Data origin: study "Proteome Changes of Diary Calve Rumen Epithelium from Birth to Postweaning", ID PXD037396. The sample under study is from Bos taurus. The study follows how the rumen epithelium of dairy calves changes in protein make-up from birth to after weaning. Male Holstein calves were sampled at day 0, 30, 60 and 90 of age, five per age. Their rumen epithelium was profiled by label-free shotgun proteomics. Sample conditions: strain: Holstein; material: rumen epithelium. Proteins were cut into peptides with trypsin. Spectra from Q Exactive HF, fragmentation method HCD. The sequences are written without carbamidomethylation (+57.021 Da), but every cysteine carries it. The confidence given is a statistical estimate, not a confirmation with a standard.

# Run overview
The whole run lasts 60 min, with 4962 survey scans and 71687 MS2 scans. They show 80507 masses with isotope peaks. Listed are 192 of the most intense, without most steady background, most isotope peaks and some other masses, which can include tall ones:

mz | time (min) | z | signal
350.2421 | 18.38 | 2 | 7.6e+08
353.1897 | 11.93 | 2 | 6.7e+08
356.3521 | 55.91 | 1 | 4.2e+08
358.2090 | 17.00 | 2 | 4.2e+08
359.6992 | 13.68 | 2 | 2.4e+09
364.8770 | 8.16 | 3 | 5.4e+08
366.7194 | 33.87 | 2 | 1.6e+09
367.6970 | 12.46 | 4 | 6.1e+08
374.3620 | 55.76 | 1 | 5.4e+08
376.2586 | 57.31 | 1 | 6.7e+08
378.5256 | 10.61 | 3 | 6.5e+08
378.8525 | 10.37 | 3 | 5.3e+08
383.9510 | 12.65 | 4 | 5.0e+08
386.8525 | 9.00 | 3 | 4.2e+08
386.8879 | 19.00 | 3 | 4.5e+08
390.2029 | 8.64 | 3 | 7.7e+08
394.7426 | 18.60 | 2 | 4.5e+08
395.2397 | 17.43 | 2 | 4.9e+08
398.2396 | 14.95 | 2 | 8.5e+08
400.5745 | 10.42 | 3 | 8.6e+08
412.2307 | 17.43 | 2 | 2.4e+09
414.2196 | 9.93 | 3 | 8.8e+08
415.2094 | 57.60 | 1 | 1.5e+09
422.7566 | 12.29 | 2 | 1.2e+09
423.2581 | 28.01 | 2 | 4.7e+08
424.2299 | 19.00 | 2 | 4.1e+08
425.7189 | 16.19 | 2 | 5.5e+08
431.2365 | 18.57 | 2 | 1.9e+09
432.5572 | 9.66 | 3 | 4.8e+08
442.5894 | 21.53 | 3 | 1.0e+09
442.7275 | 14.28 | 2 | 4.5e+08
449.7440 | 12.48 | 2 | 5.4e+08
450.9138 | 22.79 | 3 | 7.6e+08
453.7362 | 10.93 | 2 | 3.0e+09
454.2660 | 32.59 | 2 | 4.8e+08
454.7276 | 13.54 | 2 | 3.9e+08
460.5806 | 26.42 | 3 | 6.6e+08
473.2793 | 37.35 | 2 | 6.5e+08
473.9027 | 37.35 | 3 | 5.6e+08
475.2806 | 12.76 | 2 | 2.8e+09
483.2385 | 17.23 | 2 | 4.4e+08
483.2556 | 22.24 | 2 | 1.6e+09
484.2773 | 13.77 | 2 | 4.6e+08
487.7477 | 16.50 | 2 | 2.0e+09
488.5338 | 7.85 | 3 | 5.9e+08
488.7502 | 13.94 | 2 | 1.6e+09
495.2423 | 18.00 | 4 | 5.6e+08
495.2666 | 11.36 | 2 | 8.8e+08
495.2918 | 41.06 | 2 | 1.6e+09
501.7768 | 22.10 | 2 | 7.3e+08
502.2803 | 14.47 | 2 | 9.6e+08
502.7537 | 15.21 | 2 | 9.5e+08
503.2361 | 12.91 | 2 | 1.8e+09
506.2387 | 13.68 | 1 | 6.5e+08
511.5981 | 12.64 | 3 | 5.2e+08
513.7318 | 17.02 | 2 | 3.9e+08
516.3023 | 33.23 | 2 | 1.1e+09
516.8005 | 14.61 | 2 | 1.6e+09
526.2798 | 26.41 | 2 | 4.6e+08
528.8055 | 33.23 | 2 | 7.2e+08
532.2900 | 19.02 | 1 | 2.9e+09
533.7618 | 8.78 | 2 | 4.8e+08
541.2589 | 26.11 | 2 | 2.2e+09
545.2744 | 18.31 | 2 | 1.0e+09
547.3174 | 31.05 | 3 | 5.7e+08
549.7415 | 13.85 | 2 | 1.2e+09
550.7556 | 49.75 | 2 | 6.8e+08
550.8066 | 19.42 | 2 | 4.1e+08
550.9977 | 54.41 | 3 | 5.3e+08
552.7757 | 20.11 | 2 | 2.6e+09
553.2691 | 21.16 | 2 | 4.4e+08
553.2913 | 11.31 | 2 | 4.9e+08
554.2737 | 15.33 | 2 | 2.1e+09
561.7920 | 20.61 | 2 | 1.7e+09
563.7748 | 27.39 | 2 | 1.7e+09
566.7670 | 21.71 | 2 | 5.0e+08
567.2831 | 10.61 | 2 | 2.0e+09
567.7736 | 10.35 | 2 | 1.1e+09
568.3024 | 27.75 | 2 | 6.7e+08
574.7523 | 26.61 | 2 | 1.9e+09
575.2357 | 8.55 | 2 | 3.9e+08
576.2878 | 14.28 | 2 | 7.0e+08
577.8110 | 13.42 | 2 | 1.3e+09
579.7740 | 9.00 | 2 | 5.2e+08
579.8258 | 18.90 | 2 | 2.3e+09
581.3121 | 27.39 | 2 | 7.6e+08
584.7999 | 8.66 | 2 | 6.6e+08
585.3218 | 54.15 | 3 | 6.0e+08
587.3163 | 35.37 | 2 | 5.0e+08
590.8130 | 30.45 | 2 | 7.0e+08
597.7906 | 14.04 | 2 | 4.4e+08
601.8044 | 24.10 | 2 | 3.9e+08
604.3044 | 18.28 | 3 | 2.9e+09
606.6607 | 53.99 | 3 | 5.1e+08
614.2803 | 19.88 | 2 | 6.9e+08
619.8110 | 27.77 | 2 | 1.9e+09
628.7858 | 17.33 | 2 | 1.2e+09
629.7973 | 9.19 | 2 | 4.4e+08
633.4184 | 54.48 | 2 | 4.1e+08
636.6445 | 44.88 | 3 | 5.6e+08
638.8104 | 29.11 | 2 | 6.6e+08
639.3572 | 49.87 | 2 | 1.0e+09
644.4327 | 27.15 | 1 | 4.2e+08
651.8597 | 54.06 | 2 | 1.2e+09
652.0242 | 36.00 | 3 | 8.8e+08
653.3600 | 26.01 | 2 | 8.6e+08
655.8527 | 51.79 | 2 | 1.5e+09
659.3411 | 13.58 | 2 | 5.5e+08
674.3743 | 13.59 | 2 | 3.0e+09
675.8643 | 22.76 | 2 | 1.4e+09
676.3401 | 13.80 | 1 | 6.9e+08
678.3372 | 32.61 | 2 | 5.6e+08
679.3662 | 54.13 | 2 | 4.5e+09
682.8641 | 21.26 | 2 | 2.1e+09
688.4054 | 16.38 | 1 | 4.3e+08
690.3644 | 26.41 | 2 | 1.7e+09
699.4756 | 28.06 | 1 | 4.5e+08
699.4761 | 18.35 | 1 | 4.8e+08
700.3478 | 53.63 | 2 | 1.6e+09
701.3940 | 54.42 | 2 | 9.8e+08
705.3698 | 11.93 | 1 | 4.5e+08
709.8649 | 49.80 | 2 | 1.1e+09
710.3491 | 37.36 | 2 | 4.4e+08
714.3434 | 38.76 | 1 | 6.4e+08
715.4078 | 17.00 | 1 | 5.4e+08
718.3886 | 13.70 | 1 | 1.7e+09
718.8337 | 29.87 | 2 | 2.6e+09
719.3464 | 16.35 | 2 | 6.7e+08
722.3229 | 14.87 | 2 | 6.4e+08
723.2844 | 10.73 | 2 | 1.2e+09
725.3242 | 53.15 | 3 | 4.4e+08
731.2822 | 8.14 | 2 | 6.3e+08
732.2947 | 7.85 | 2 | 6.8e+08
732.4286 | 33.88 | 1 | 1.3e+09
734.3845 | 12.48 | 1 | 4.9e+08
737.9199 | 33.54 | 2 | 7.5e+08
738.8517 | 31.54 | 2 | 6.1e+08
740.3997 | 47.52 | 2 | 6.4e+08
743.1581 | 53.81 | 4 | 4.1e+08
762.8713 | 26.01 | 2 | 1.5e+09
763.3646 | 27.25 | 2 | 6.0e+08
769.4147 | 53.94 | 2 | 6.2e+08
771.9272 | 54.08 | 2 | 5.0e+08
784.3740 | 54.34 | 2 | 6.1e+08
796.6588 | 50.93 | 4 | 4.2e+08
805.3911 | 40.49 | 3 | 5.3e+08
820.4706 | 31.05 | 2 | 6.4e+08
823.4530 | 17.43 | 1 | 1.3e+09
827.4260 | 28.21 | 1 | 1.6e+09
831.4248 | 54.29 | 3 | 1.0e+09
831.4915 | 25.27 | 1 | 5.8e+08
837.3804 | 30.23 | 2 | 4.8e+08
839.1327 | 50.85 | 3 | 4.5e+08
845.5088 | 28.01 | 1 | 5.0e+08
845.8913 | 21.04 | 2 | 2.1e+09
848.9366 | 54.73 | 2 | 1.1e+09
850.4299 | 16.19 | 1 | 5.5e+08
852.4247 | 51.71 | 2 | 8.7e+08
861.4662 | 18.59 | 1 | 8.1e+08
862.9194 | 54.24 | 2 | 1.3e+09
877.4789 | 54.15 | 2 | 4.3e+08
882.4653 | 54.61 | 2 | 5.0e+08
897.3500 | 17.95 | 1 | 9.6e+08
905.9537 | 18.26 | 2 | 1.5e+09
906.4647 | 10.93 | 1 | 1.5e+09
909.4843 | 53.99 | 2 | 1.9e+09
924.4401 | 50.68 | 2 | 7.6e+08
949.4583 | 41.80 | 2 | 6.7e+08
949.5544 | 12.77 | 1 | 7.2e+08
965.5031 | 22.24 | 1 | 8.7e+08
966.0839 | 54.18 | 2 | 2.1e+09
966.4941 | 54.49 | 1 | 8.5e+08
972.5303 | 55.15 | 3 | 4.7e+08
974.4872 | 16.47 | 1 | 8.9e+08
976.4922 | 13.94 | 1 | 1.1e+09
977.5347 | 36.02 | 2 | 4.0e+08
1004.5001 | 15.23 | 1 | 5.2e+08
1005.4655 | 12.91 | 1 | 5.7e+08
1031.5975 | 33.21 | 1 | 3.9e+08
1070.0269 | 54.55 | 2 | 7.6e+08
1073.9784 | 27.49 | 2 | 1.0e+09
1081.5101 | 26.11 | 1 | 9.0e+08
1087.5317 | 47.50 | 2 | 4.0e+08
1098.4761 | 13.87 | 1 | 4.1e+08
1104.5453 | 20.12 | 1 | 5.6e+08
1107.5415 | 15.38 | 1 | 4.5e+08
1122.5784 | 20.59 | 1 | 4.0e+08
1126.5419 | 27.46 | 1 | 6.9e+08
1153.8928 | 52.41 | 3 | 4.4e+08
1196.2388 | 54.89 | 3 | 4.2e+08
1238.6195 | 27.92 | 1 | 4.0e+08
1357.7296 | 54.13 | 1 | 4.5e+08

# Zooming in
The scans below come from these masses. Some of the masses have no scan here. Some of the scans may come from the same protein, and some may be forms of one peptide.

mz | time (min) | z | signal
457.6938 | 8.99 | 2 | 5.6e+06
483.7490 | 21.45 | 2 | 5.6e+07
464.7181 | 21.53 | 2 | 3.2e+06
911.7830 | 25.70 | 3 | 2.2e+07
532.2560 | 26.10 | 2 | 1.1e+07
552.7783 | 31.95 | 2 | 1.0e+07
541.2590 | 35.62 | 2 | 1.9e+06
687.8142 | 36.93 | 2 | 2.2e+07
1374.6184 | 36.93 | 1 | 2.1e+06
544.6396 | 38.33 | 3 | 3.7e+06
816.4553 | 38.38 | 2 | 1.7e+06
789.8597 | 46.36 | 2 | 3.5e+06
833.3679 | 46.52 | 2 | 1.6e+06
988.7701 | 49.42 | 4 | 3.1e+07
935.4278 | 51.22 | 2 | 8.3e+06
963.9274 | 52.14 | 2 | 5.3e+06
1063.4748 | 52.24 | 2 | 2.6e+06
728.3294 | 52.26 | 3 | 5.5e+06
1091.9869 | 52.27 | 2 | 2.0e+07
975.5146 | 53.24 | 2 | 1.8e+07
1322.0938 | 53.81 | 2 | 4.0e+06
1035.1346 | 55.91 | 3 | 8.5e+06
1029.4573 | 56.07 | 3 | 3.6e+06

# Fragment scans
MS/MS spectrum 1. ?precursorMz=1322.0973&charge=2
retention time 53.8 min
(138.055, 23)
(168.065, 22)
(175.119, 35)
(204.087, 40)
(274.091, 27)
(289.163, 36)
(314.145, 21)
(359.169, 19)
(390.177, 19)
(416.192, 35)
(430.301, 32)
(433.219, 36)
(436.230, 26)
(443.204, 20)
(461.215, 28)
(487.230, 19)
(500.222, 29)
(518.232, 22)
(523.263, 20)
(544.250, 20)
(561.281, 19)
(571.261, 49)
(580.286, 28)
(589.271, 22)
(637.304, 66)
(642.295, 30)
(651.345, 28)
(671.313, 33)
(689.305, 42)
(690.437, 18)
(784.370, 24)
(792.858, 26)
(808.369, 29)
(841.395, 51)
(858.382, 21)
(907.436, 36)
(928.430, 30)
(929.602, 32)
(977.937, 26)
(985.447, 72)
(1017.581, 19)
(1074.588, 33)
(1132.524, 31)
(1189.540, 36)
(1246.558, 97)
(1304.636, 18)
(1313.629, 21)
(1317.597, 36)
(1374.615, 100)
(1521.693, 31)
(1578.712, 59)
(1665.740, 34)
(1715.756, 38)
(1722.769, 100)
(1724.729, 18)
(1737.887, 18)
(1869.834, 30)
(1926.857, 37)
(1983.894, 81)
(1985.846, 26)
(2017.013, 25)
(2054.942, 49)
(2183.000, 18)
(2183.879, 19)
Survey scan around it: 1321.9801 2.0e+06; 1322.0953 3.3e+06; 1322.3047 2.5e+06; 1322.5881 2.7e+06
Suggested sequence: GAAGGFGAAGGFGSGFGAGGFGSGFGGSFGGR - 0.99
What each peak is: y1 = 175.12 | y3 = 289.16 | y4 = 436.23 | y5 = 523.26 | y6 = 580.29 | y7 = 637.30 | y8 = 784.37 | y9 = 841.40 | y10 = 928.43 | y11 = 985.45 | y12 = 1132.52 | y13 = 1189.54 | y14 = 1246.56 | y15 = 1317.60 | y16 = 1374.62 | y17 = 1521.69 | y18 = 1578.71 | y19 = 1665.74 | y20 = 1722.77 | y21 = 1869.83 | y22 = 1926.86 | y23 = 1983.89 | y26 = 2183.00 | b5 = 314.15 | b6 = 461.22 | b7 = 518.23 | b8 = 589.27 | b22 = 1715.76 | b6-H2O = 443.20 | b7-H2O = 500.22 | b8-H2O = 571.26 | b9-H2O = 642.30 | a6 = 433.22 | a8 = 561.28

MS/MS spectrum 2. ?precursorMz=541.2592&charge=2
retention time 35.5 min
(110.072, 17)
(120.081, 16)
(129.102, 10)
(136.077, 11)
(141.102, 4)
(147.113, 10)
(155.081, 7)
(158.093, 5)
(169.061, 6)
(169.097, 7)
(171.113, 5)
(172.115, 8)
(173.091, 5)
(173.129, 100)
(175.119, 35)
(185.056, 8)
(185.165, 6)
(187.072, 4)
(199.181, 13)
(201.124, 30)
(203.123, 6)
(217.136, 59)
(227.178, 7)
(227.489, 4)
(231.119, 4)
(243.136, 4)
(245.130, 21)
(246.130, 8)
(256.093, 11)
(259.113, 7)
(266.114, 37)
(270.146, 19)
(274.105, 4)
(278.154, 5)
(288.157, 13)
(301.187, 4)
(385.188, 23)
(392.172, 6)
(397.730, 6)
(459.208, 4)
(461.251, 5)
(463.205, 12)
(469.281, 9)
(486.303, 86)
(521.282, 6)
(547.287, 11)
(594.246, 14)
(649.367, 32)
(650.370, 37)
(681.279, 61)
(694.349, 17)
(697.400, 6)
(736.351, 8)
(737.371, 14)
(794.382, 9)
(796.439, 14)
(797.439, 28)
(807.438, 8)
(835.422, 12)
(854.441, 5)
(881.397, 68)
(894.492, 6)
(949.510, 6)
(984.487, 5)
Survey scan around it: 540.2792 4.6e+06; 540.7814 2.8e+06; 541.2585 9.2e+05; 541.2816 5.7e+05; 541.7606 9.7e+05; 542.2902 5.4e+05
Suggested sequence: SISISMAGCR - 0.99
What each peak is: y1 = 175.12 | y3 = 392.17 | y4 = 463.21 | y5 = 594.25 | y6 = 681.28 | y8 = 881.40 | b2 = 201.12 | b3 = 288.16 | y1-NH3 = 158.09 | b3-H2O = 270.15 | a2 = 173.13

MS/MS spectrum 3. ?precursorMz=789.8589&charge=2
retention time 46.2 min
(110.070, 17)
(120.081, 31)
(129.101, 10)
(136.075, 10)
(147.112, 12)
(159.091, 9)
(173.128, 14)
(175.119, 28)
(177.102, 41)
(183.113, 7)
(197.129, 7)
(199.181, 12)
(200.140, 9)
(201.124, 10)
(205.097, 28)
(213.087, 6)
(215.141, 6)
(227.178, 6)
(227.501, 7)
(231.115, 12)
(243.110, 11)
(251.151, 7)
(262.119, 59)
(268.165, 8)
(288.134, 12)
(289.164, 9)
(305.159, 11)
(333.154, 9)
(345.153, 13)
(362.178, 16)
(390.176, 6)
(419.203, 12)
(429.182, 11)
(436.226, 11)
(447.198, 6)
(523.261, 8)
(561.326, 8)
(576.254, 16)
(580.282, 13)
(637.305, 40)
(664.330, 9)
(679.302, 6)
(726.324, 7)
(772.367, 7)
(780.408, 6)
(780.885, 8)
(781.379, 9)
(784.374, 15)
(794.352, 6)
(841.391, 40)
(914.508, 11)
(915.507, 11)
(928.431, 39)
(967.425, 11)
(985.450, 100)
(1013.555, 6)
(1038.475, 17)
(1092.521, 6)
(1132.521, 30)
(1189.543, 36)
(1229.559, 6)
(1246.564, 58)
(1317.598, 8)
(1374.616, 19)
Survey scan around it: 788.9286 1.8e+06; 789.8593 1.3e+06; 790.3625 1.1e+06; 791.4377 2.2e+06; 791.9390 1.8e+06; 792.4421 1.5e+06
Relative to scan 1, the neutral mass is about 1064.48 Da lighter. Recurring here: that scan's y9, y10, y11, y12, y13, y14, y15 and y16.
Suggested sequence: GFGAGGFGSGFGGSFGGR - 0.99
What each peak is: y1 = 175.12 | y3 = 289.16 | y4 = 436.23 | y5 = 523.26 | y6 = 580.28 | y7 = 637.31 | y8 = 784.37 | y9 = 841.39 | y10 = 928.43 | y11 = 985.45 | y12 = 1132.52 | y13 = 1189.54 | y14 = 1246.56 | y15 = 1317.60 | y16 = 1374.62 | b2 = 205.10 | b3 = 262.12 | b4 = 333.15 | b5 = 390.18 | b6 = 447.20 | y4-NH3 = 419.20 | y11-H2O = 967.43 | y16-NH3++ = 679.30 | b6-H2O = 429.18 | b7-H2O = 576.25 | a2 = 177.10 | a4 = 305.16 | internal GAGG = 243.11 | Imm-F = 120.08

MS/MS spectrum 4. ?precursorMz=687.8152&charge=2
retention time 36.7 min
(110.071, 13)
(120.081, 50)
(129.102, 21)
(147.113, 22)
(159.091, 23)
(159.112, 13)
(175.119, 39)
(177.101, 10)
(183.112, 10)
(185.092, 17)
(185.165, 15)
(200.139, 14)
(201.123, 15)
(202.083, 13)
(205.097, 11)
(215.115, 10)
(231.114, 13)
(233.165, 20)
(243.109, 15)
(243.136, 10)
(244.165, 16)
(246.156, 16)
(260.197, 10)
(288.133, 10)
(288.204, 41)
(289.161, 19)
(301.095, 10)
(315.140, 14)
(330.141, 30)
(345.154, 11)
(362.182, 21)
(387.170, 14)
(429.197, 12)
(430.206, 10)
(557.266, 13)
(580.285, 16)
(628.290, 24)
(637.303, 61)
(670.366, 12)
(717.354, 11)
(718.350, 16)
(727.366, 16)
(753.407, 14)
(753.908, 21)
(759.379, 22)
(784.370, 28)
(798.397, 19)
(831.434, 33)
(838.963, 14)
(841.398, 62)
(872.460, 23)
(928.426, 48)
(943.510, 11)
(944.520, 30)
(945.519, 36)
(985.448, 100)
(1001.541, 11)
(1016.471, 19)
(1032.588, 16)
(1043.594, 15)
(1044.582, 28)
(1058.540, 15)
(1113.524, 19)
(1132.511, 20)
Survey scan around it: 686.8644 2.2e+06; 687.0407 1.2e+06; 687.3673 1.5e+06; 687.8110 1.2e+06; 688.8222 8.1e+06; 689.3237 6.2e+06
Relative to scan 3, this peptide measures about 204.09 Da lighter. The peaks in common include scan 3's y3, y6, y7, y8, y9, y10, y11 and y12. Shifted by that mass: that scan's b6 to 243.11 (b4 here).
Suggested sequence: GAGGFGSGFGGSFGGR - 0.99
What each peak is: y1 = 175.12 | y3 = 289.16 | y6 = 580.29 | y7 = 637.30 | y8 = 784.37 | y9 = 841.40 | y10 = 928.43 | y11 = 985.45 | y12 = 1132.51 | b4 = 243.11 | y2-NH3 = 215.12 | internal GSG = 202.08 | Imm-F = 120.08

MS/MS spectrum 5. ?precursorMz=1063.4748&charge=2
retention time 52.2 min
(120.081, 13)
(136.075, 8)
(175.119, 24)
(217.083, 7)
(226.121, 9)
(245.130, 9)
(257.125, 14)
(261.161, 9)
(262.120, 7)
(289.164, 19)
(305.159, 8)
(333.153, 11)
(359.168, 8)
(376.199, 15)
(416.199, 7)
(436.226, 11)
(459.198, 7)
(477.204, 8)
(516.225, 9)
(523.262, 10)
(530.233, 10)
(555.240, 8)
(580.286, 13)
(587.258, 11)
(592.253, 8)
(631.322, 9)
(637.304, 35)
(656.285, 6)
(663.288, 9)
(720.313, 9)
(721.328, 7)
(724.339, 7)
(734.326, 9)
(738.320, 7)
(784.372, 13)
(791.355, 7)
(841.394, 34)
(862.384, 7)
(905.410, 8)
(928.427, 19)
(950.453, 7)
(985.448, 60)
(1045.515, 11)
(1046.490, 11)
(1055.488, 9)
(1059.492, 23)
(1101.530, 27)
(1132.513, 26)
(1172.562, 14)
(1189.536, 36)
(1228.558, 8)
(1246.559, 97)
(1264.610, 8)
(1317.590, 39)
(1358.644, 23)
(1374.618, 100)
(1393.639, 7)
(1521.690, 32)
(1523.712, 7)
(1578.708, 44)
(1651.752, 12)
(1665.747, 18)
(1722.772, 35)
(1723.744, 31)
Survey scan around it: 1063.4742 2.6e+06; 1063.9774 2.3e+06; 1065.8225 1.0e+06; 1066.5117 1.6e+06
Compared with scan 1, this peptide measures about 517.24 Da lighter. Shared peaks include scan 1's y13, y14, y15, y16, y17, y18, y19 and y20.
Suggested sequence: AAGGFGSGFGAGGFGSGFGGSFGGR - 0.99
What each peak is: y1 = 175.12 | y3 = 289.16 | y4 = 436.23 | y5 = 523.26 | y6 = 580.29 | y7 = 637.30 | y8 = 784.37 | y9 = 841.39 | y10 = 928.43 | y11 = 985.45 | y12 = 1132.51 | y13 = 1189.54 | y14 = 1246.56 | y15 = 1317.59 | y16 = 1374.62 | y17 = 1521.69 | y18 = 1578.71 | y19 = 1665.75 | y20 = 1722.77 | b4 = 257.13 | y14-H2O = 1228.56 | b7-H2O = 530.23 | b8-H2O = 587.26 | b9-H2O = 734.33 | b10-H2O = 791.36 | b11-H2O = 862.38 | internal GGF = 262.12 | internal AGGF = 333.15 | Imm-F = 120.08

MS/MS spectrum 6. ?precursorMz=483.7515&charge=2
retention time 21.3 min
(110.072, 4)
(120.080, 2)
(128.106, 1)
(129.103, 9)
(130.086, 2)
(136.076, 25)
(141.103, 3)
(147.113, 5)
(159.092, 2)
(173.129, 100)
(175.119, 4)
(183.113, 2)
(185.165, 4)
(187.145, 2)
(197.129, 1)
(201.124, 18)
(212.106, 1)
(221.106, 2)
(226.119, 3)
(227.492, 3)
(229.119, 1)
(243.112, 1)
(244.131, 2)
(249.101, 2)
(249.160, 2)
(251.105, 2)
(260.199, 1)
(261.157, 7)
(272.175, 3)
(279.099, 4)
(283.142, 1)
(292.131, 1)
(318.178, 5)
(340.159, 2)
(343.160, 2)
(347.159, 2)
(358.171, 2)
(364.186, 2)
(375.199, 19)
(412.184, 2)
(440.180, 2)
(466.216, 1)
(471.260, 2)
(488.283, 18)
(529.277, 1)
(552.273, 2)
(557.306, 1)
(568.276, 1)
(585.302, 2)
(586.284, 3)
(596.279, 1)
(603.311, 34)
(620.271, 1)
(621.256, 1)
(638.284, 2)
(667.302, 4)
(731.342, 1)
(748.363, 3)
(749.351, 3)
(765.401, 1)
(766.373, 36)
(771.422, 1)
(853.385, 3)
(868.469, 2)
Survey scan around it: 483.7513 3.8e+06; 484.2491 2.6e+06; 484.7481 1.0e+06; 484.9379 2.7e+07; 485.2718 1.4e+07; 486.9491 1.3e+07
Suggested sequence: SLYN[+0.9840]LGGNK - 0.99
What each peak is: y1 = 147.11 | y2 = 261.16 | y3 = 318.18 | y4 = 375.20 | y5 = 488.28 | y6 = 603.31 | y7 = 766.37 | b2 = 201.12 | b3 = 364.19 | y1-H2O = 129.10 | y1-NH3 = 130.09 | y2-NH3 = 244.13 | y4-NH3 = 358.17 | y5-NH3 = 471.26 | y6-NH3 = 586.28 | y7-NH3 = 749.35 | b2-H2O = 183.11 | a2 = 173.13 | internal N[+0.9840]L = 229.12 | internal YN[+0.9840]-CO = 251.11 | internal YN[+0.9840] = 279.10 | internal N[+0.9840]LGG = 343.16 | Imm-Y = 136.08

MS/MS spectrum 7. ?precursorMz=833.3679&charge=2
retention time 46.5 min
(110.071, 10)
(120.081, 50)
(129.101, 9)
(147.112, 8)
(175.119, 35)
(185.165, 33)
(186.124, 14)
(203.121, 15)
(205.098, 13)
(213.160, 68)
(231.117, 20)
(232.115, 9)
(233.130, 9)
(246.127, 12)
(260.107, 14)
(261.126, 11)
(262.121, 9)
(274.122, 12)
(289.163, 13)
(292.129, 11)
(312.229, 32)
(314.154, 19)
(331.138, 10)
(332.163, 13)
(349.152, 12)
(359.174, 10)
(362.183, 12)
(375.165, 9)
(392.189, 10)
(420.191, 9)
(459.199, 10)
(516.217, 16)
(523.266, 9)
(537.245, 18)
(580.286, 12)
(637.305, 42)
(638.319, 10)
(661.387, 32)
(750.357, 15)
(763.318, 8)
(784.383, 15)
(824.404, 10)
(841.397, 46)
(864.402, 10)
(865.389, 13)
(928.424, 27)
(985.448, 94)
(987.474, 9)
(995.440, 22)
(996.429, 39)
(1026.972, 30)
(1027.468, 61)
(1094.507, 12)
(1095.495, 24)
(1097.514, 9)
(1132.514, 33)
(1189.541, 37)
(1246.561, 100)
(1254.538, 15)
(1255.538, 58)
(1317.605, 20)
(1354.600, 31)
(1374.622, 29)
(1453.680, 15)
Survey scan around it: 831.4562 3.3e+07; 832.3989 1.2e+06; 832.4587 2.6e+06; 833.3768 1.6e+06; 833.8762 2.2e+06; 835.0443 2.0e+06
Against scan 3, this peptide measures about 87.02 Da heavier. Recurring here: scan 3's y9, y10, y11, y12, y13, y14, y15 and y16.
Suggested sequence: SGFGAGGFGSGFGGSFGGR - 0.99
What each peak is: y1 = 175.12 | y3 = 289.16 | y5 = 523.27 | y6 = 580.29 | y7 = 637.31 | y8 = 784.38 | y9 = 841.40 | y10 = 928.42 | y11 = 985.45 | y12 = 1132.51 | y13 = 1189.54 | y14 = 1246.56 | y15 = 1317.61 | y16 = 1374.62 | b3 = 292.13 | b4 = 349.15 | b5 = 420.19 | b3-H2O = 274.12 | b4-H2O = 331.14 | b6-H2O = 459.20 | b7-H2O = 516.22 | internal GF = 205.10 | internal GFG = 262.12 | Imm-F = 120.08

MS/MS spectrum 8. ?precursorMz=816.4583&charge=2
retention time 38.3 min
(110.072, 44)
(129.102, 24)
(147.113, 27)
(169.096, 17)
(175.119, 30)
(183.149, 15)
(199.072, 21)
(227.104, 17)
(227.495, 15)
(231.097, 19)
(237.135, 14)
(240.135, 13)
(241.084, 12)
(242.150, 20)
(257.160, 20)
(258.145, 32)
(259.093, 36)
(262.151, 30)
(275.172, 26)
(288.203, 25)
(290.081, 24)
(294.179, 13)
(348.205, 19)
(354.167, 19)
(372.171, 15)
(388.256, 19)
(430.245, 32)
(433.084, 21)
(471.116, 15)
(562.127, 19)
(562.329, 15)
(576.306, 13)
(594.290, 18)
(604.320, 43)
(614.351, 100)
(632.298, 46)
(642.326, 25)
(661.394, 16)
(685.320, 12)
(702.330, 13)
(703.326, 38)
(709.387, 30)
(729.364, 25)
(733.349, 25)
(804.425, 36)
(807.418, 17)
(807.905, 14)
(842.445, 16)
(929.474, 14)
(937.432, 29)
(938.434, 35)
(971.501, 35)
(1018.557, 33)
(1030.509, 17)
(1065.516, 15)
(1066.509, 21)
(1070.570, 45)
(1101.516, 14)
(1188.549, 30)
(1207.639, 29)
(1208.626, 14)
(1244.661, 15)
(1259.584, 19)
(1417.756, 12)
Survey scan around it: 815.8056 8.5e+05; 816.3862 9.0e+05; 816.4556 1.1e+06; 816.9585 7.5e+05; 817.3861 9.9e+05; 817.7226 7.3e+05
Suggested sequence: LTPLHVEIDPEIQK - 0.99
What each peak is: y1 = 147.11 | y2 = 275.17 | y3 = 388.26 | y5 = 614.35 | y6 = 729.36 | y8 = 971.50 | y9 = 1070.57 | y10 = 1207.64 | y10++ = 604.32 | y12 = 1417.76 | y12++ = 709.39 | b5 = 562.33 | b6 = 661.39 | b9 = 1018.56 | b11 = 1244.66 | y1-H2O = 129.10 | y2-H2O = 257.16 | y2-NH3 = 258.15 | b3-H2O = 294.18 | internal PLH = 348.21 | Imm-H = 110.07

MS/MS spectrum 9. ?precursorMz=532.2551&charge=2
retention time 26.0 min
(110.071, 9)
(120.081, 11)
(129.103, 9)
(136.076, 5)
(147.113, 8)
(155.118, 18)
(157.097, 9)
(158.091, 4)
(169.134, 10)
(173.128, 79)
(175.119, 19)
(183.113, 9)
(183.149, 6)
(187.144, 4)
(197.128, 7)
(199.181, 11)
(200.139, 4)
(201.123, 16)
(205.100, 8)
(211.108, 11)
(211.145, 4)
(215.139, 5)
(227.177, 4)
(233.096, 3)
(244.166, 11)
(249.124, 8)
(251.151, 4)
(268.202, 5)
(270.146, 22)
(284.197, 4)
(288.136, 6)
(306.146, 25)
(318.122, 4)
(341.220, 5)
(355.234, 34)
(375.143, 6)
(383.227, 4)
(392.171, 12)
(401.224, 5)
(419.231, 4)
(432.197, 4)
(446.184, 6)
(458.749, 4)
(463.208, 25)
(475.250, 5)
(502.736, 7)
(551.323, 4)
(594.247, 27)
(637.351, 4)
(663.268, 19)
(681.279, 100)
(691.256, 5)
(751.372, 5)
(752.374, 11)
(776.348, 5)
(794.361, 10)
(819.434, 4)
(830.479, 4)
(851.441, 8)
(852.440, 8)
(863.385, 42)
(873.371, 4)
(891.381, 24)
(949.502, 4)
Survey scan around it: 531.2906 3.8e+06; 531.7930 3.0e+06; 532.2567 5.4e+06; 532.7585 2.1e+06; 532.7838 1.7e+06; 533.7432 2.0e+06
Compared with scan 2, this peptide measures about 18.01 Da lighter. Shared peaks include scan 2's b2, y1, y3, y4, y5 and y6. Shifted by that mass: scan 2's b3 to 270.15, y8 to 863.39.
Suggested sequence: SIS[-18.0106]ISMAGCR - 0.80; SISIS[-18.0106]MAGCR - 0.05
The doubt is over which residue is modified.
What each peak is, assuming the first: y1 = 175.12 | y3 = 392.17 | y4 = 463.21 | y5 = 594.25 | y6 = 681.28 | y7 = 794.36 | y8 = 863.39 | y8++ = 432.20 | b2 = 201.12 | b3 = 270.15 | b4 = 383.23 | y1-NH3 = 158.09 | y2-NH3 = 318.12 | y3-NH3 = 375.14 | y4-NH3 = 446.18 | y6-H2O = 663.27 | y7-H2O = 776.35 | b2-H2O = 183.11 | a2 = 173.13 | a4 = 355.23

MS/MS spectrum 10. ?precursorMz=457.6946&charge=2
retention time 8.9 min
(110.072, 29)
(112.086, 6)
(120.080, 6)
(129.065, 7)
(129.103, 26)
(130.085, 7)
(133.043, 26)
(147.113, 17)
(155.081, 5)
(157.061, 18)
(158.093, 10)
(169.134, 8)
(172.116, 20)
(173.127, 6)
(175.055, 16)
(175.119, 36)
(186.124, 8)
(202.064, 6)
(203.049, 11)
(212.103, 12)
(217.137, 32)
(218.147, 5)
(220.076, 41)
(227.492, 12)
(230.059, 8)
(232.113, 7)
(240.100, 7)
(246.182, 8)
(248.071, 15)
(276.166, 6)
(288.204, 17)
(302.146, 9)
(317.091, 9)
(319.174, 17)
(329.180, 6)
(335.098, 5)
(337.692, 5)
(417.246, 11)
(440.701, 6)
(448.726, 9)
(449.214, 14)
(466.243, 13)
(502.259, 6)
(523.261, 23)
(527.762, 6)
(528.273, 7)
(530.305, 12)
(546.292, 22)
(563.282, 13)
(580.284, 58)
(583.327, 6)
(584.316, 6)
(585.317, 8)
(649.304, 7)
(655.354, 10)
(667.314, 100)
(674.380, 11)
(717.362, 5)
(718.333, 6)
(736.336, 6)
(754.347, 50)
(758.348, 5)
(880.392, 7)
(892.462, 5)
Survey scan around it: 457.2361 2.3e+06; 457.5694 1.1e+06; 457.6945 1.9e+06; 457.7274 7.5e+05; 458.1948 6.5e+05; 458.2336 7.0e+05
Suggested sequence: CSSGGFGSR - 0.99
What each peak is: y1 = 175.12 | y3 = 319.17 | y4 = 466.24 | y5 = 523.26 | y6 = 580.28 | y7 = 667.31 | y8 = 754.35 | b2 = 248.07 | b3 = 335.10 | y1-NH3 = 158.09 | y3-NH3 = 302.15 | y4-NH3 = 449.21 | y7-H2O = 649.30 | y8-H2O = 736.34 | b2-H2O = 230.06 | b3-H2O = 317.09 | a1 = 133.04 | a2 = 220.08 | Imm-R-NH3 = 112.09 | Imm-F = 120.08

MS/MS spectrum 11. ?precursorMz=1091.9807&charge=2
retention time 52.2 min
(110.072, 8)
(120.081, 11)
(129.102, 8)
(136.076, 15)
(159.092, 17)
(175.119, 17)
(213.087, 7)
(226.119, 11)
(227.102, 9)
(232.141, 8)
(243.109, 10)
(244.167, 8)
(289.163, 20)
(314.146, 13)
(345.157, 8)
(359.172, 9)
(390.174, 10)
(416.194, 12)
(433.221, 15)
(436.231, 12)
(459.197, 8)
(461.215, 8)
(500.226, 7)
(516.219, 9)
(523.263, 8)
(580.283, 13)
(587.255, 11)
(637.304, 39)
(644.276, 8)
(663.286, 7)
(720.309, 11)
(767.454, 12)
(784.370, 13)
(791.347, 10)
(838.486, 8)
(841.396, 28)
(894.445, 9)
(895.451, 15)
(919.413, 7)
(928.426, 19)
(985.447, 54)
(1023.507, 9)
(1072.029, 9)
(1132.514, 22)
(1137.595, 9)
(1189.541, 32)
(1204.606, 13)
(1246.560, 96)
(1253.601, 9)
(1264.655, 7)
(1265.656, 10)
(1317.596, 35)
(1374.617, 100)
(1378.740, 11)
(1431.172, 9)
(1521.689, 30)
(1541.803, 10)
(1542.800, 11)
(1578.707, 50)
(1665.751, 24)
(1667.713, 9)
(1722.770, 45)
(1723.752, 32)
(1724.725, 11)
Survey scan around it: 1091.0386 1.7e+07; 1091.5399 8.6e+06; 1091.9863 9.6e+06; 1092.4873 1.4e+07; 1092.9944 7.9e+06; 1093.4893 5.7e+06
Compared with scan 5, the neutral mass is about 57.01 Da heavier. The peaks in common include that scan's y13, y14, y15, y16, y17, y18, y19 and y20. Shifted by that mass: that scan's b4 to 314.15 (b5 here).
Suggested sequence: GAAGGFGSGFGAGGFGSGFGGSFGGR - 0.99
What each peak is: y1 = 175.12 | y2 = 232.14 | y3 = 289.16 | y4 = 436.23 | y5 = 523.26 | y6 = 580.28 | y7 = 637.30 | y8 = 784.37 | y9 = 841.40 | y10 = 928.43 | y11 = 985.45 | y12 = 1132.51 | y13 = 1189.54 | y14 = 1246.56 | y15 = 1317.60 | y16 = 1374.62 | y17 = 1521.69 | y18 = 1578.71 | y19 = 1665.75 | y20 = 1722.77 | b5 = 314.15 | b6 = 461.22 | b7-H2O = 500.23 | b8-H2O = 587.26 | b9-H2O = 644.28 | b10-H2O = 791.35 | b12-H2O = 919.41 | a6 = 433.22 | internal GAGG = 243.11 | Imm-F = 120.08

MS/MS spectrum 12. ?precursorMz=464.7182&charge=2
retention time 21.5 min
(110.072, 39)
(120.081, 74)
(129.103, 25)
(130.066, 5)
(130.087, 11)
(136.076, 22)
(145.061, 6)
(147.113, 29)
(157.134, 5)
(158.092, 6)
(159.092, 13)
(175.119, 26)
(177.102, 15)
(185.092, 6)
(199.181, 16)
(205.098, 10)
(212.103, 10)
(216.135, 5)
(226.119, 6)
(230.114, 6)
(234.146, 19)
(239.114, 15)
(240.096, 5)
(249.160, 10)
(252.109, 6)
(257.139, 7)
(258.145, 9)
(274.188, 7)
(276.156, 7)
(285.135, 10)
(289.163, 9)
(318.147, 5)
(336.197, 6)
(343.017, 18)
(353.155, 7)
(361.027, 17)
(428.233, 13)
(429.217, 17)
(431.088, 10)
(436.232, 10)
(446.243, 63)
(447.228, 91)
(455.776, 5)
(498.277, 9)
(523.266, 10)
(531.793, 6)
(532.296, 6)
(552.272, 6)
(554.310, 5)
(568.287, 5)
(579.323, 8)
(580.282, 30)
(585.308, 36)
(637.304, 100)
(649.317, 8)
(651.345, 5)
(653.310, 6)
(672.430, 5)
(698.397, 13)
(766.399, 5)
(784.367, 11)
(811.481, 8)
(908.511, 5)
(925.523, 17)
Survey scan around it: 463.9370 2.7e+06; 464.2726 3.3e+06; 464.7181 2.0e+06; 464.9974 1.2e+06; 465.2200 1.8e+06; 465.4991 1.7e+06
Compared with scan 4, this peptide measures about 446.19 Da lighter. Recurring here: that scan's y1, y3, y6, y7 and y8.
Suggested sequence: SGFGGSFGGR - 0.99
What each peak is: y1 = 175.12 | y3 = 289.16 | y4 = 436.23 | y5 = 523.27 | y6 = 580.28 | y7 = 637.30 | y8 = 784.37 | b2 = 145.06 | y1-NH3 = 158.09 | Imm-F = 120.08

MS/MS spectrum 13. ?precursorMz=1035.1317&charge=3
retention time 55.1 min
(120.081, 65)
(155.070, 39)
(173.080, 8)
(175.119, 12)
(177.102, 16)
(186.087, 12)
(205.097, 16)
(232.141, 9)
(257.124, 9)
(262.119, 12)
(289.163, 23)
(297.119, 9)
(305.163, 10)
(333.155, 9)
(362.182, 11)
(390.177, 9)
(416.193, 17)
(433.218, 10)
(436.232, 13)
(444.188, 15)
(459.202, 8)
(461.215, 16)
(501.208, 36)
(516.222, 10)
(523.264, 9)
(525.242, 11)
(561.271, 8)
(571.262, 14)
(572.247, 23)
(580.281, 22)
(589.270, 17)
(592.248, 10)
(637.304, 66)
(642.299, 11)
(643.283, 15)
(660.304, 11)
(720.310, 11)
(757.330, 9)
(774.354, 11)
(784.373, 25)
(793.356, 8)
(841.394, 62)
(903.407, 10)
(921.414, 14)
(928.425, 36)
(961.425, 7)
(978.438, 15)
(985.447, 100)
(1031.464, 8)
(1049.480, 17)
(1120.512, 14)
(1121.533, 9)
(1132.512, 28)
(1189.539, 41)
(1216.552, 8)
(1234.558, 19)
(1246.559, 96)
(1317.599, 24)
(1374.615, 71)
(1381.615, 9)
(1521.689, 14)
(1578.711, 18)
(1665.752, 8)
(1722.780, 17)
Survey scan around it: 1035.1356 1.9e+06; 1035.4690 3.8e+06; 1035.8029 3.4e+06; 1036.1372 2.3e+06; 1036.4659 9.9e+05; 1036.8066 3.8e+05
Compared with scan 1, the neutral mass is about 460.19 Da heavier. Shared peaks include that scan's y13, y14, y15, y16, y17, y18, y19 and y20. Moved by the same mass: that scan's b5 to 774.35 (b10 here), b6 to 921.41 (b11 here), b7 to 978.44 (b12 here), b8 to 1049.48 (b13 here).
Suggested sequence: QGAGFGAAGGFGAAGGFGSGFGAGGFGSGFGGSFGGR - 0.99
What each peak is: y1 = 175.12 | y2 = 232.14 | y3 = 289.16 | y4 = 436.23 | y5 = 523.26 | y6 = 580.28 | y7 = 637.30 | y8 = 784.37 | y9 = 841.39 | y10 = 928.43 | y11 = 985.45 | y12 = 1132.51 | y13 = 1189.54 | y14 = 1246.56 | y15 = 1317.60 | y16 = 1374.62 | y17 = 1521.69 | y18 = 1578.71 | y19 = 1665.75 | y20 = 1722.78 | b2 = 186.09 | b3 = 257.12 | b5 = 461.22 | b7 = 589.27 | b8 = 660.30 | b10 = 774.35 | b11 = 921.41 | b12 = 978.44 | b13 = 1049.48 | b14 = 1120.51 | b16 = 1234.56 | b17 = 1381.62 | b4-NH3 = 297.12 | b5-NH3 = 444.19 | b6-NH3 = 501.21 | b7-H2O = 571.26 | b7-NH3 = 572.25 | b8-H2O = 642.30 | b8-NH3 = 643.28 | b10-NH3 = 757.33 | b11-H2O = 903.41 | b12-NH3 = 961.43 | b13-H2O = 1031.46 | b16-H2O = 1216.55 | a5 = 433.22 | internal GF-CO = 177.10 | internal GF = 205.10 | internal GFG = 262.12 | internal GAGF = 333.16 | Imm-F = 120.08

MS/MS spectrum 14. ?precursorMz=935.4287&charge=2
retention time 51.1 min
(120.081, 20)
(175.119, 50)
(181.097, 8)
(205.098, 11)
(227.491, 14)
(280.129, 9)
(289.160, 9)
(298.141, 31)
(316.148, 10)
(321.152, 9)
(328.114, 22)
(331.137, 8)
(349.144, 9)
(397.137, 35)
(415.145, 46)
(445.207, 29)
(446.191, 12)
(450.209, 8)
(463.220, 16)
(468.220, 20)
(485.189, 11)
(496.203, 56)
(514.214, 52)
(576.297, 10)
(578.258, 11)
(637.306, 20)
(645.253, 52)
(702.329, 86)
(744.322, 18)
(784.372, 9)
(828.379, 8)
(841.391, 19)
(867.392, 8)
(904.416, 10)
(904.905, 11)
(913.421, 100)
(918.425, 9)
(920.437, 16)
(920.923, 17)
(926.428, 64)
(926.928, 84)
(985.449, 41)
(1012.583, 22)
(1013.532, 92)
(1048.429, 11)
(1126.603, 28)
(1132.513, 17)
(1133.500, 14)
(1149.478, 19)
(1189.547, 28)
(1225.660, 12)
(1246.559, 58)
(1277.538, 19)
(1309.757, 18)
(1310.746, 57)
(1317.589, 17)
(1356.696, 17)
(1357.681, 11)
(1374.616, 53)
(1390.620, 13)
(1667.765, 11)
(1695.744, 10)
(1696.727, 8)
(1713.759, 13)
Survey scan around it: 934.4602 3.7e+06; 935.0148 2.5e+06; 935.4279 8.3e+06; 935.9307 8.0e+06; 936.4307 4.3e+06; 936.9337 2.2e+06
Against scan 7, this peptide measures about 204.12 Da heavier. Shared peaks include that scan's y8, y9, y11, y12, y13, y14, y15 and y16.
Suggested sequence: FGSGFGAGGFGSGFGGSFGGR - 0.90
What each peak is: y1 = 175.12 | y3 = 289.16 | y7 = 637.31 | y8 = 784.37 | y9 = 841.39 | y11 = 985.45 | y12 = 1132.51 | y13 = 1189.55 | y14 = 1246.56 | y15 = 1317.59 | y16 = 1374.62 | b2 = 205.10 | b4 = 349.14 | b20 = 1695.74 | b4-H2O = 331.14 | b10-H2O = 867.39 | parent-H2O++ = 926.43 | Imm-F = 120.08 | parent-H2O++ isotope = 926.93

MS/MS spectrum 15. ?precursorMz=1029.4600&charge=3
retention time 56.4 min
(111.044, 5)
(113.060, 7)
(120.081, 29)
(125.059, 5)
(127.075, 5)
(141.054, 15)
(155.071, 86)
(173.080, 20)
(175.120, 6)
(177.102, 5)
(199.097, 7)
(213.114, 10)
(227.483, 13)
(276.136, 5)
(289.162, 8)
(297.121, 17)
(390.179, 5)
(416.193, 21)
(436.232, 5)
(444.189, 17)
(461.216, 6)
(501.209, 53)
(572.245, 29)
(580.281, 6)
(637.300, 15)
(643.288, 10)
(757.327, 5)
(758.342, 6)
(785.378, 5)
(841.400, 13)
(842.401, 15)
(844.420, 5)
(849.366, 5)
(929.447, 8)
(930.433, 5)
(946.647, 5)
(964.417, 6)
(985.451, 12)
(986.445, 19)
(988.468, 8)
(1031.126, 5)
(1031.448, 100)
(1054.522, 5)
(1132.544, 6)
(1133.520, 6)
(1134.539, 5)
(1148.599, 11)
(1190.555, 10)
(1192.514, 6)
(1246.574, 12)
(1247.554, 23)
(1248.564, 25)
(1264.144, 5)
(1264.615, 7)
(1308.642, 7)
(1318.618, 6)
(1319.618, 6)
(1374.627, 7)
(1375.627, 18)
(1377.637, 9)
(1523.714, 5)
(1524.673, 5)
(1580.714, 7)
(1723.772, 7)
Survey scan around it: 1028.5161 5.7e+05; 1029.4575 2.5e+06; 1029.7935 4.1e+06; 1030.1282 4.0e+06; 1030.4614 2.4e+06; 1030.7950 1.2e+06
Relative to scan 13, the neutral mass is about 17.02 Da lighter. Recurring here: that scan's y3, y4, y6, y7, y9, y11, y14 and y16. Moved by the same mass: scan 13's b5 to 444.19, b7 to 572.25, b8 to 643.29, b10 to 757.33.
Suggested sequence: [-17.0265]-QGAGFGAAGGFGAAGGFGSGFGAGGFGSGFGGSFGGR - 0.90
What each peak is: y1 = 175.12 | y3 = 289.16 | y4 = 436.23 | y6 = 580.28 | y7 = 637.30 | y9 = 841.40 | y11 = 985.45 | y14 = 1246.57 | y16 = 1374.63 | b4 = 297.12 | b5 = 444.19 | b6 = 501.21 | b7 = 572.25 | b8 = 643.29 | b10 = 757.33 | a5 = 416.19 | internal AGF = 276.14 | Imm-F = 120.08

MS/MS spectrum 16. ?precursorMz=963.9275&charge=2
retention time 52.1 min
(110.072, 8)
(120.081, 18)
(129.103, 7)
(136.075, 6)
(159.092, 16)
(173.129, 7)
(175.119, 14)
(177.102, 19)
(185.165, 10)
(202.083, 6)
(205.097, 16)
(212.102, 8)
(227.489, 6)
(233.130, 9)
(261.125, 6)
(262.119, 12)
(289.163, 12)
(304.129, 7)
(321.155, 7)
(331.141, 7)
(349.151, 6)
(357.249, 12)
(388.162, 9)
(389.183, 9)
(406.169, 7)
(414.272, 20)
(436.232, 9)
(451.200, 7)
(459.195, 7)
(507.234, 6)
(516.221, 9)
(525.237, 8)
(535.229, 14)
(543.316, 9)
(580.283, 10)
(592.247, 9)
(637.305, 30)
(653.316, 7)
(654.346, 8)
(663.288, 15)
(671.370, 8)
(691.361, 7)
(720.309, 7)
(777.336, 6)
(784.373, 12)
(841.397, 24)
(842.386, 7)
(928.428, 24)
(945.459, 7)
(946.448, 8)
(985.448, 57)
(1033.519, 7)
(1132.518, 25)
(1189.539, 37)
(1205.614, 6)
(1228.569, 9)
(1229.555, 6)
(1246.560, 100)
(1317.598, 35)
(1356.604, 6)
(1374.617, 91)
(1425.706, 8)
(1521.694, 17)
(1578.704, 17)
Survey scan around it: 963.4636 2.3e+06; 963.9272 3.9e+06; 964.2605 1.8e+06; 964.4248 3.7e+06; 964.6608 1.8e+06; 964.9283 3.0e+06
Against scan 14, this peptide measures about 57.00 Da heavier. Shared peaks include that scan's y8, y9, y11, y12, y13, y14, y15 and y16.
Suggested sequence: GFGSGFGAGGFGSGFGGSFGGR - 0.99
What each peak is: y1 = 175.12 | y3 = 289.16 | y4 = 436.23 | y6 = 580.28 | y7 = 637.31 | y8 = 784.37 | y9 = 841.40 | y10 = 928.43 | y11 = 985.45 | y12 = 1132.52 | y13 = 1189.54 | y14 = 1246.56 | y15 = 1317.60 | y16 = 1374.62 | y17 = 1521.69 | y18 = 1578.70 | b2 = 205.10 | b3 = 262.12 | b4 = 349.15 | b5 = 406.17 | y16-H2O = 1356.60 | b4-H2O = 331.14 | b5-H2O = 388.16 | b6-H2O = 535.23 | b7-H2O = 592.25 | b8-H2O = 663.29 | b9-H2O = 720.31 | b10-H2O = 777.34 | a2 = 177.10 | a4 = 321.16 | internal GSG = 202.08 | Imm-F = 120.08

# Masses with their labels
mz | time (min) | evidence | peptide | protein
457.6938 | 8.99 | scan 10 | CSSGGFGSR | KRT4
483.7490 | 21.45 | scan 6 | SLYN[+0.9840]LGGNK | KRT4
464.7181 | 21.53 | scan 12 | SGFGGSFGGR | KRT4
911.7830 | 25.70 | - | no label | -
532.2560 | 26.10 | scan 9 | SIS[-18.0106]ISMAGCR (site uncertain) | KRT4
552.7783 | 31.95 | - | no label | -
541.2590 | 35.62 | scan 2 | SISISMAGCR | KRT4
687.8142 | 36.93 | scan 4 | GAGGFGSGFGGSFGGR | KRT4
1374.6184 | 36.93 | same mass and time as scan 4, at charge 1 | GAGGFGSGFGGSFGGR | KRT4
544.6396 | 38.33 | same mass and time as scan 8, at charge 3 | LTPLHVEIDPEIQK | KRT4
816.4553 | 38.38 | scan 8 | LTPLHVEIDPEIQK | KRT4
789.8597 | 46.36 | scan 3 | GFGAGGFGSGFGGSFGGR | KRT4
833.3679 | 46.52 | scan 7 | SGFGAGGFGSGFGGSFGGR | KRT4
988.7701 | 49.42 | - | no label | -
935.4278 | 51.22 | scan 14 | FGSGFGAGGFGSGFGGSFGGR | KRT4
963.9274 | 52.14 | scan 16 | GFGSGFGAGGFGSGFGGSFGGR | KRT4
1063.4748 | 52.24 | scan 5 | AAGGFGSGFGAGGFGSGFGGSFGGR | KRT4
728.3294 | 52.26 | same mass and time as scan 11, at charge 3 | GAAGGFGSGFGAGGFGSGFGGSFGGR | KRT4
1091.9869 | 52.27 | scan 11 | GAAGGFGSGFGAGGFGSGFGGSFGGR | KRT4
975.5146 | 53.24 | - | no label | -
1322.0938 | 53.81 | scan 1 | GAAGGFGAAGGFGSGFGAGGFGSGFGGSFGGR | KRT4
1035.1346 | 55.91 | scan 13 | QGAGFGAAGGFGAAGGFGSGFGAGGFGSGFGGSFGGR | KRT4
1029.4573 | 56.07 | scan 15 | [-17.0265]-QGAGFGAAGGFGAAGGFGSGFGAGGFGSGFGGSFGGR | KRT4

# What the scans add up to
- Scans 1, 2, 3, 4, 5, 6, 7, 8, 9, 10, 11, 12, 13, 14, 15 and 16: 14 peptides of KRT4 protein (KRT4, A4IFP2). These scans cover residues 42-106 and 129-142 of its 549 residues.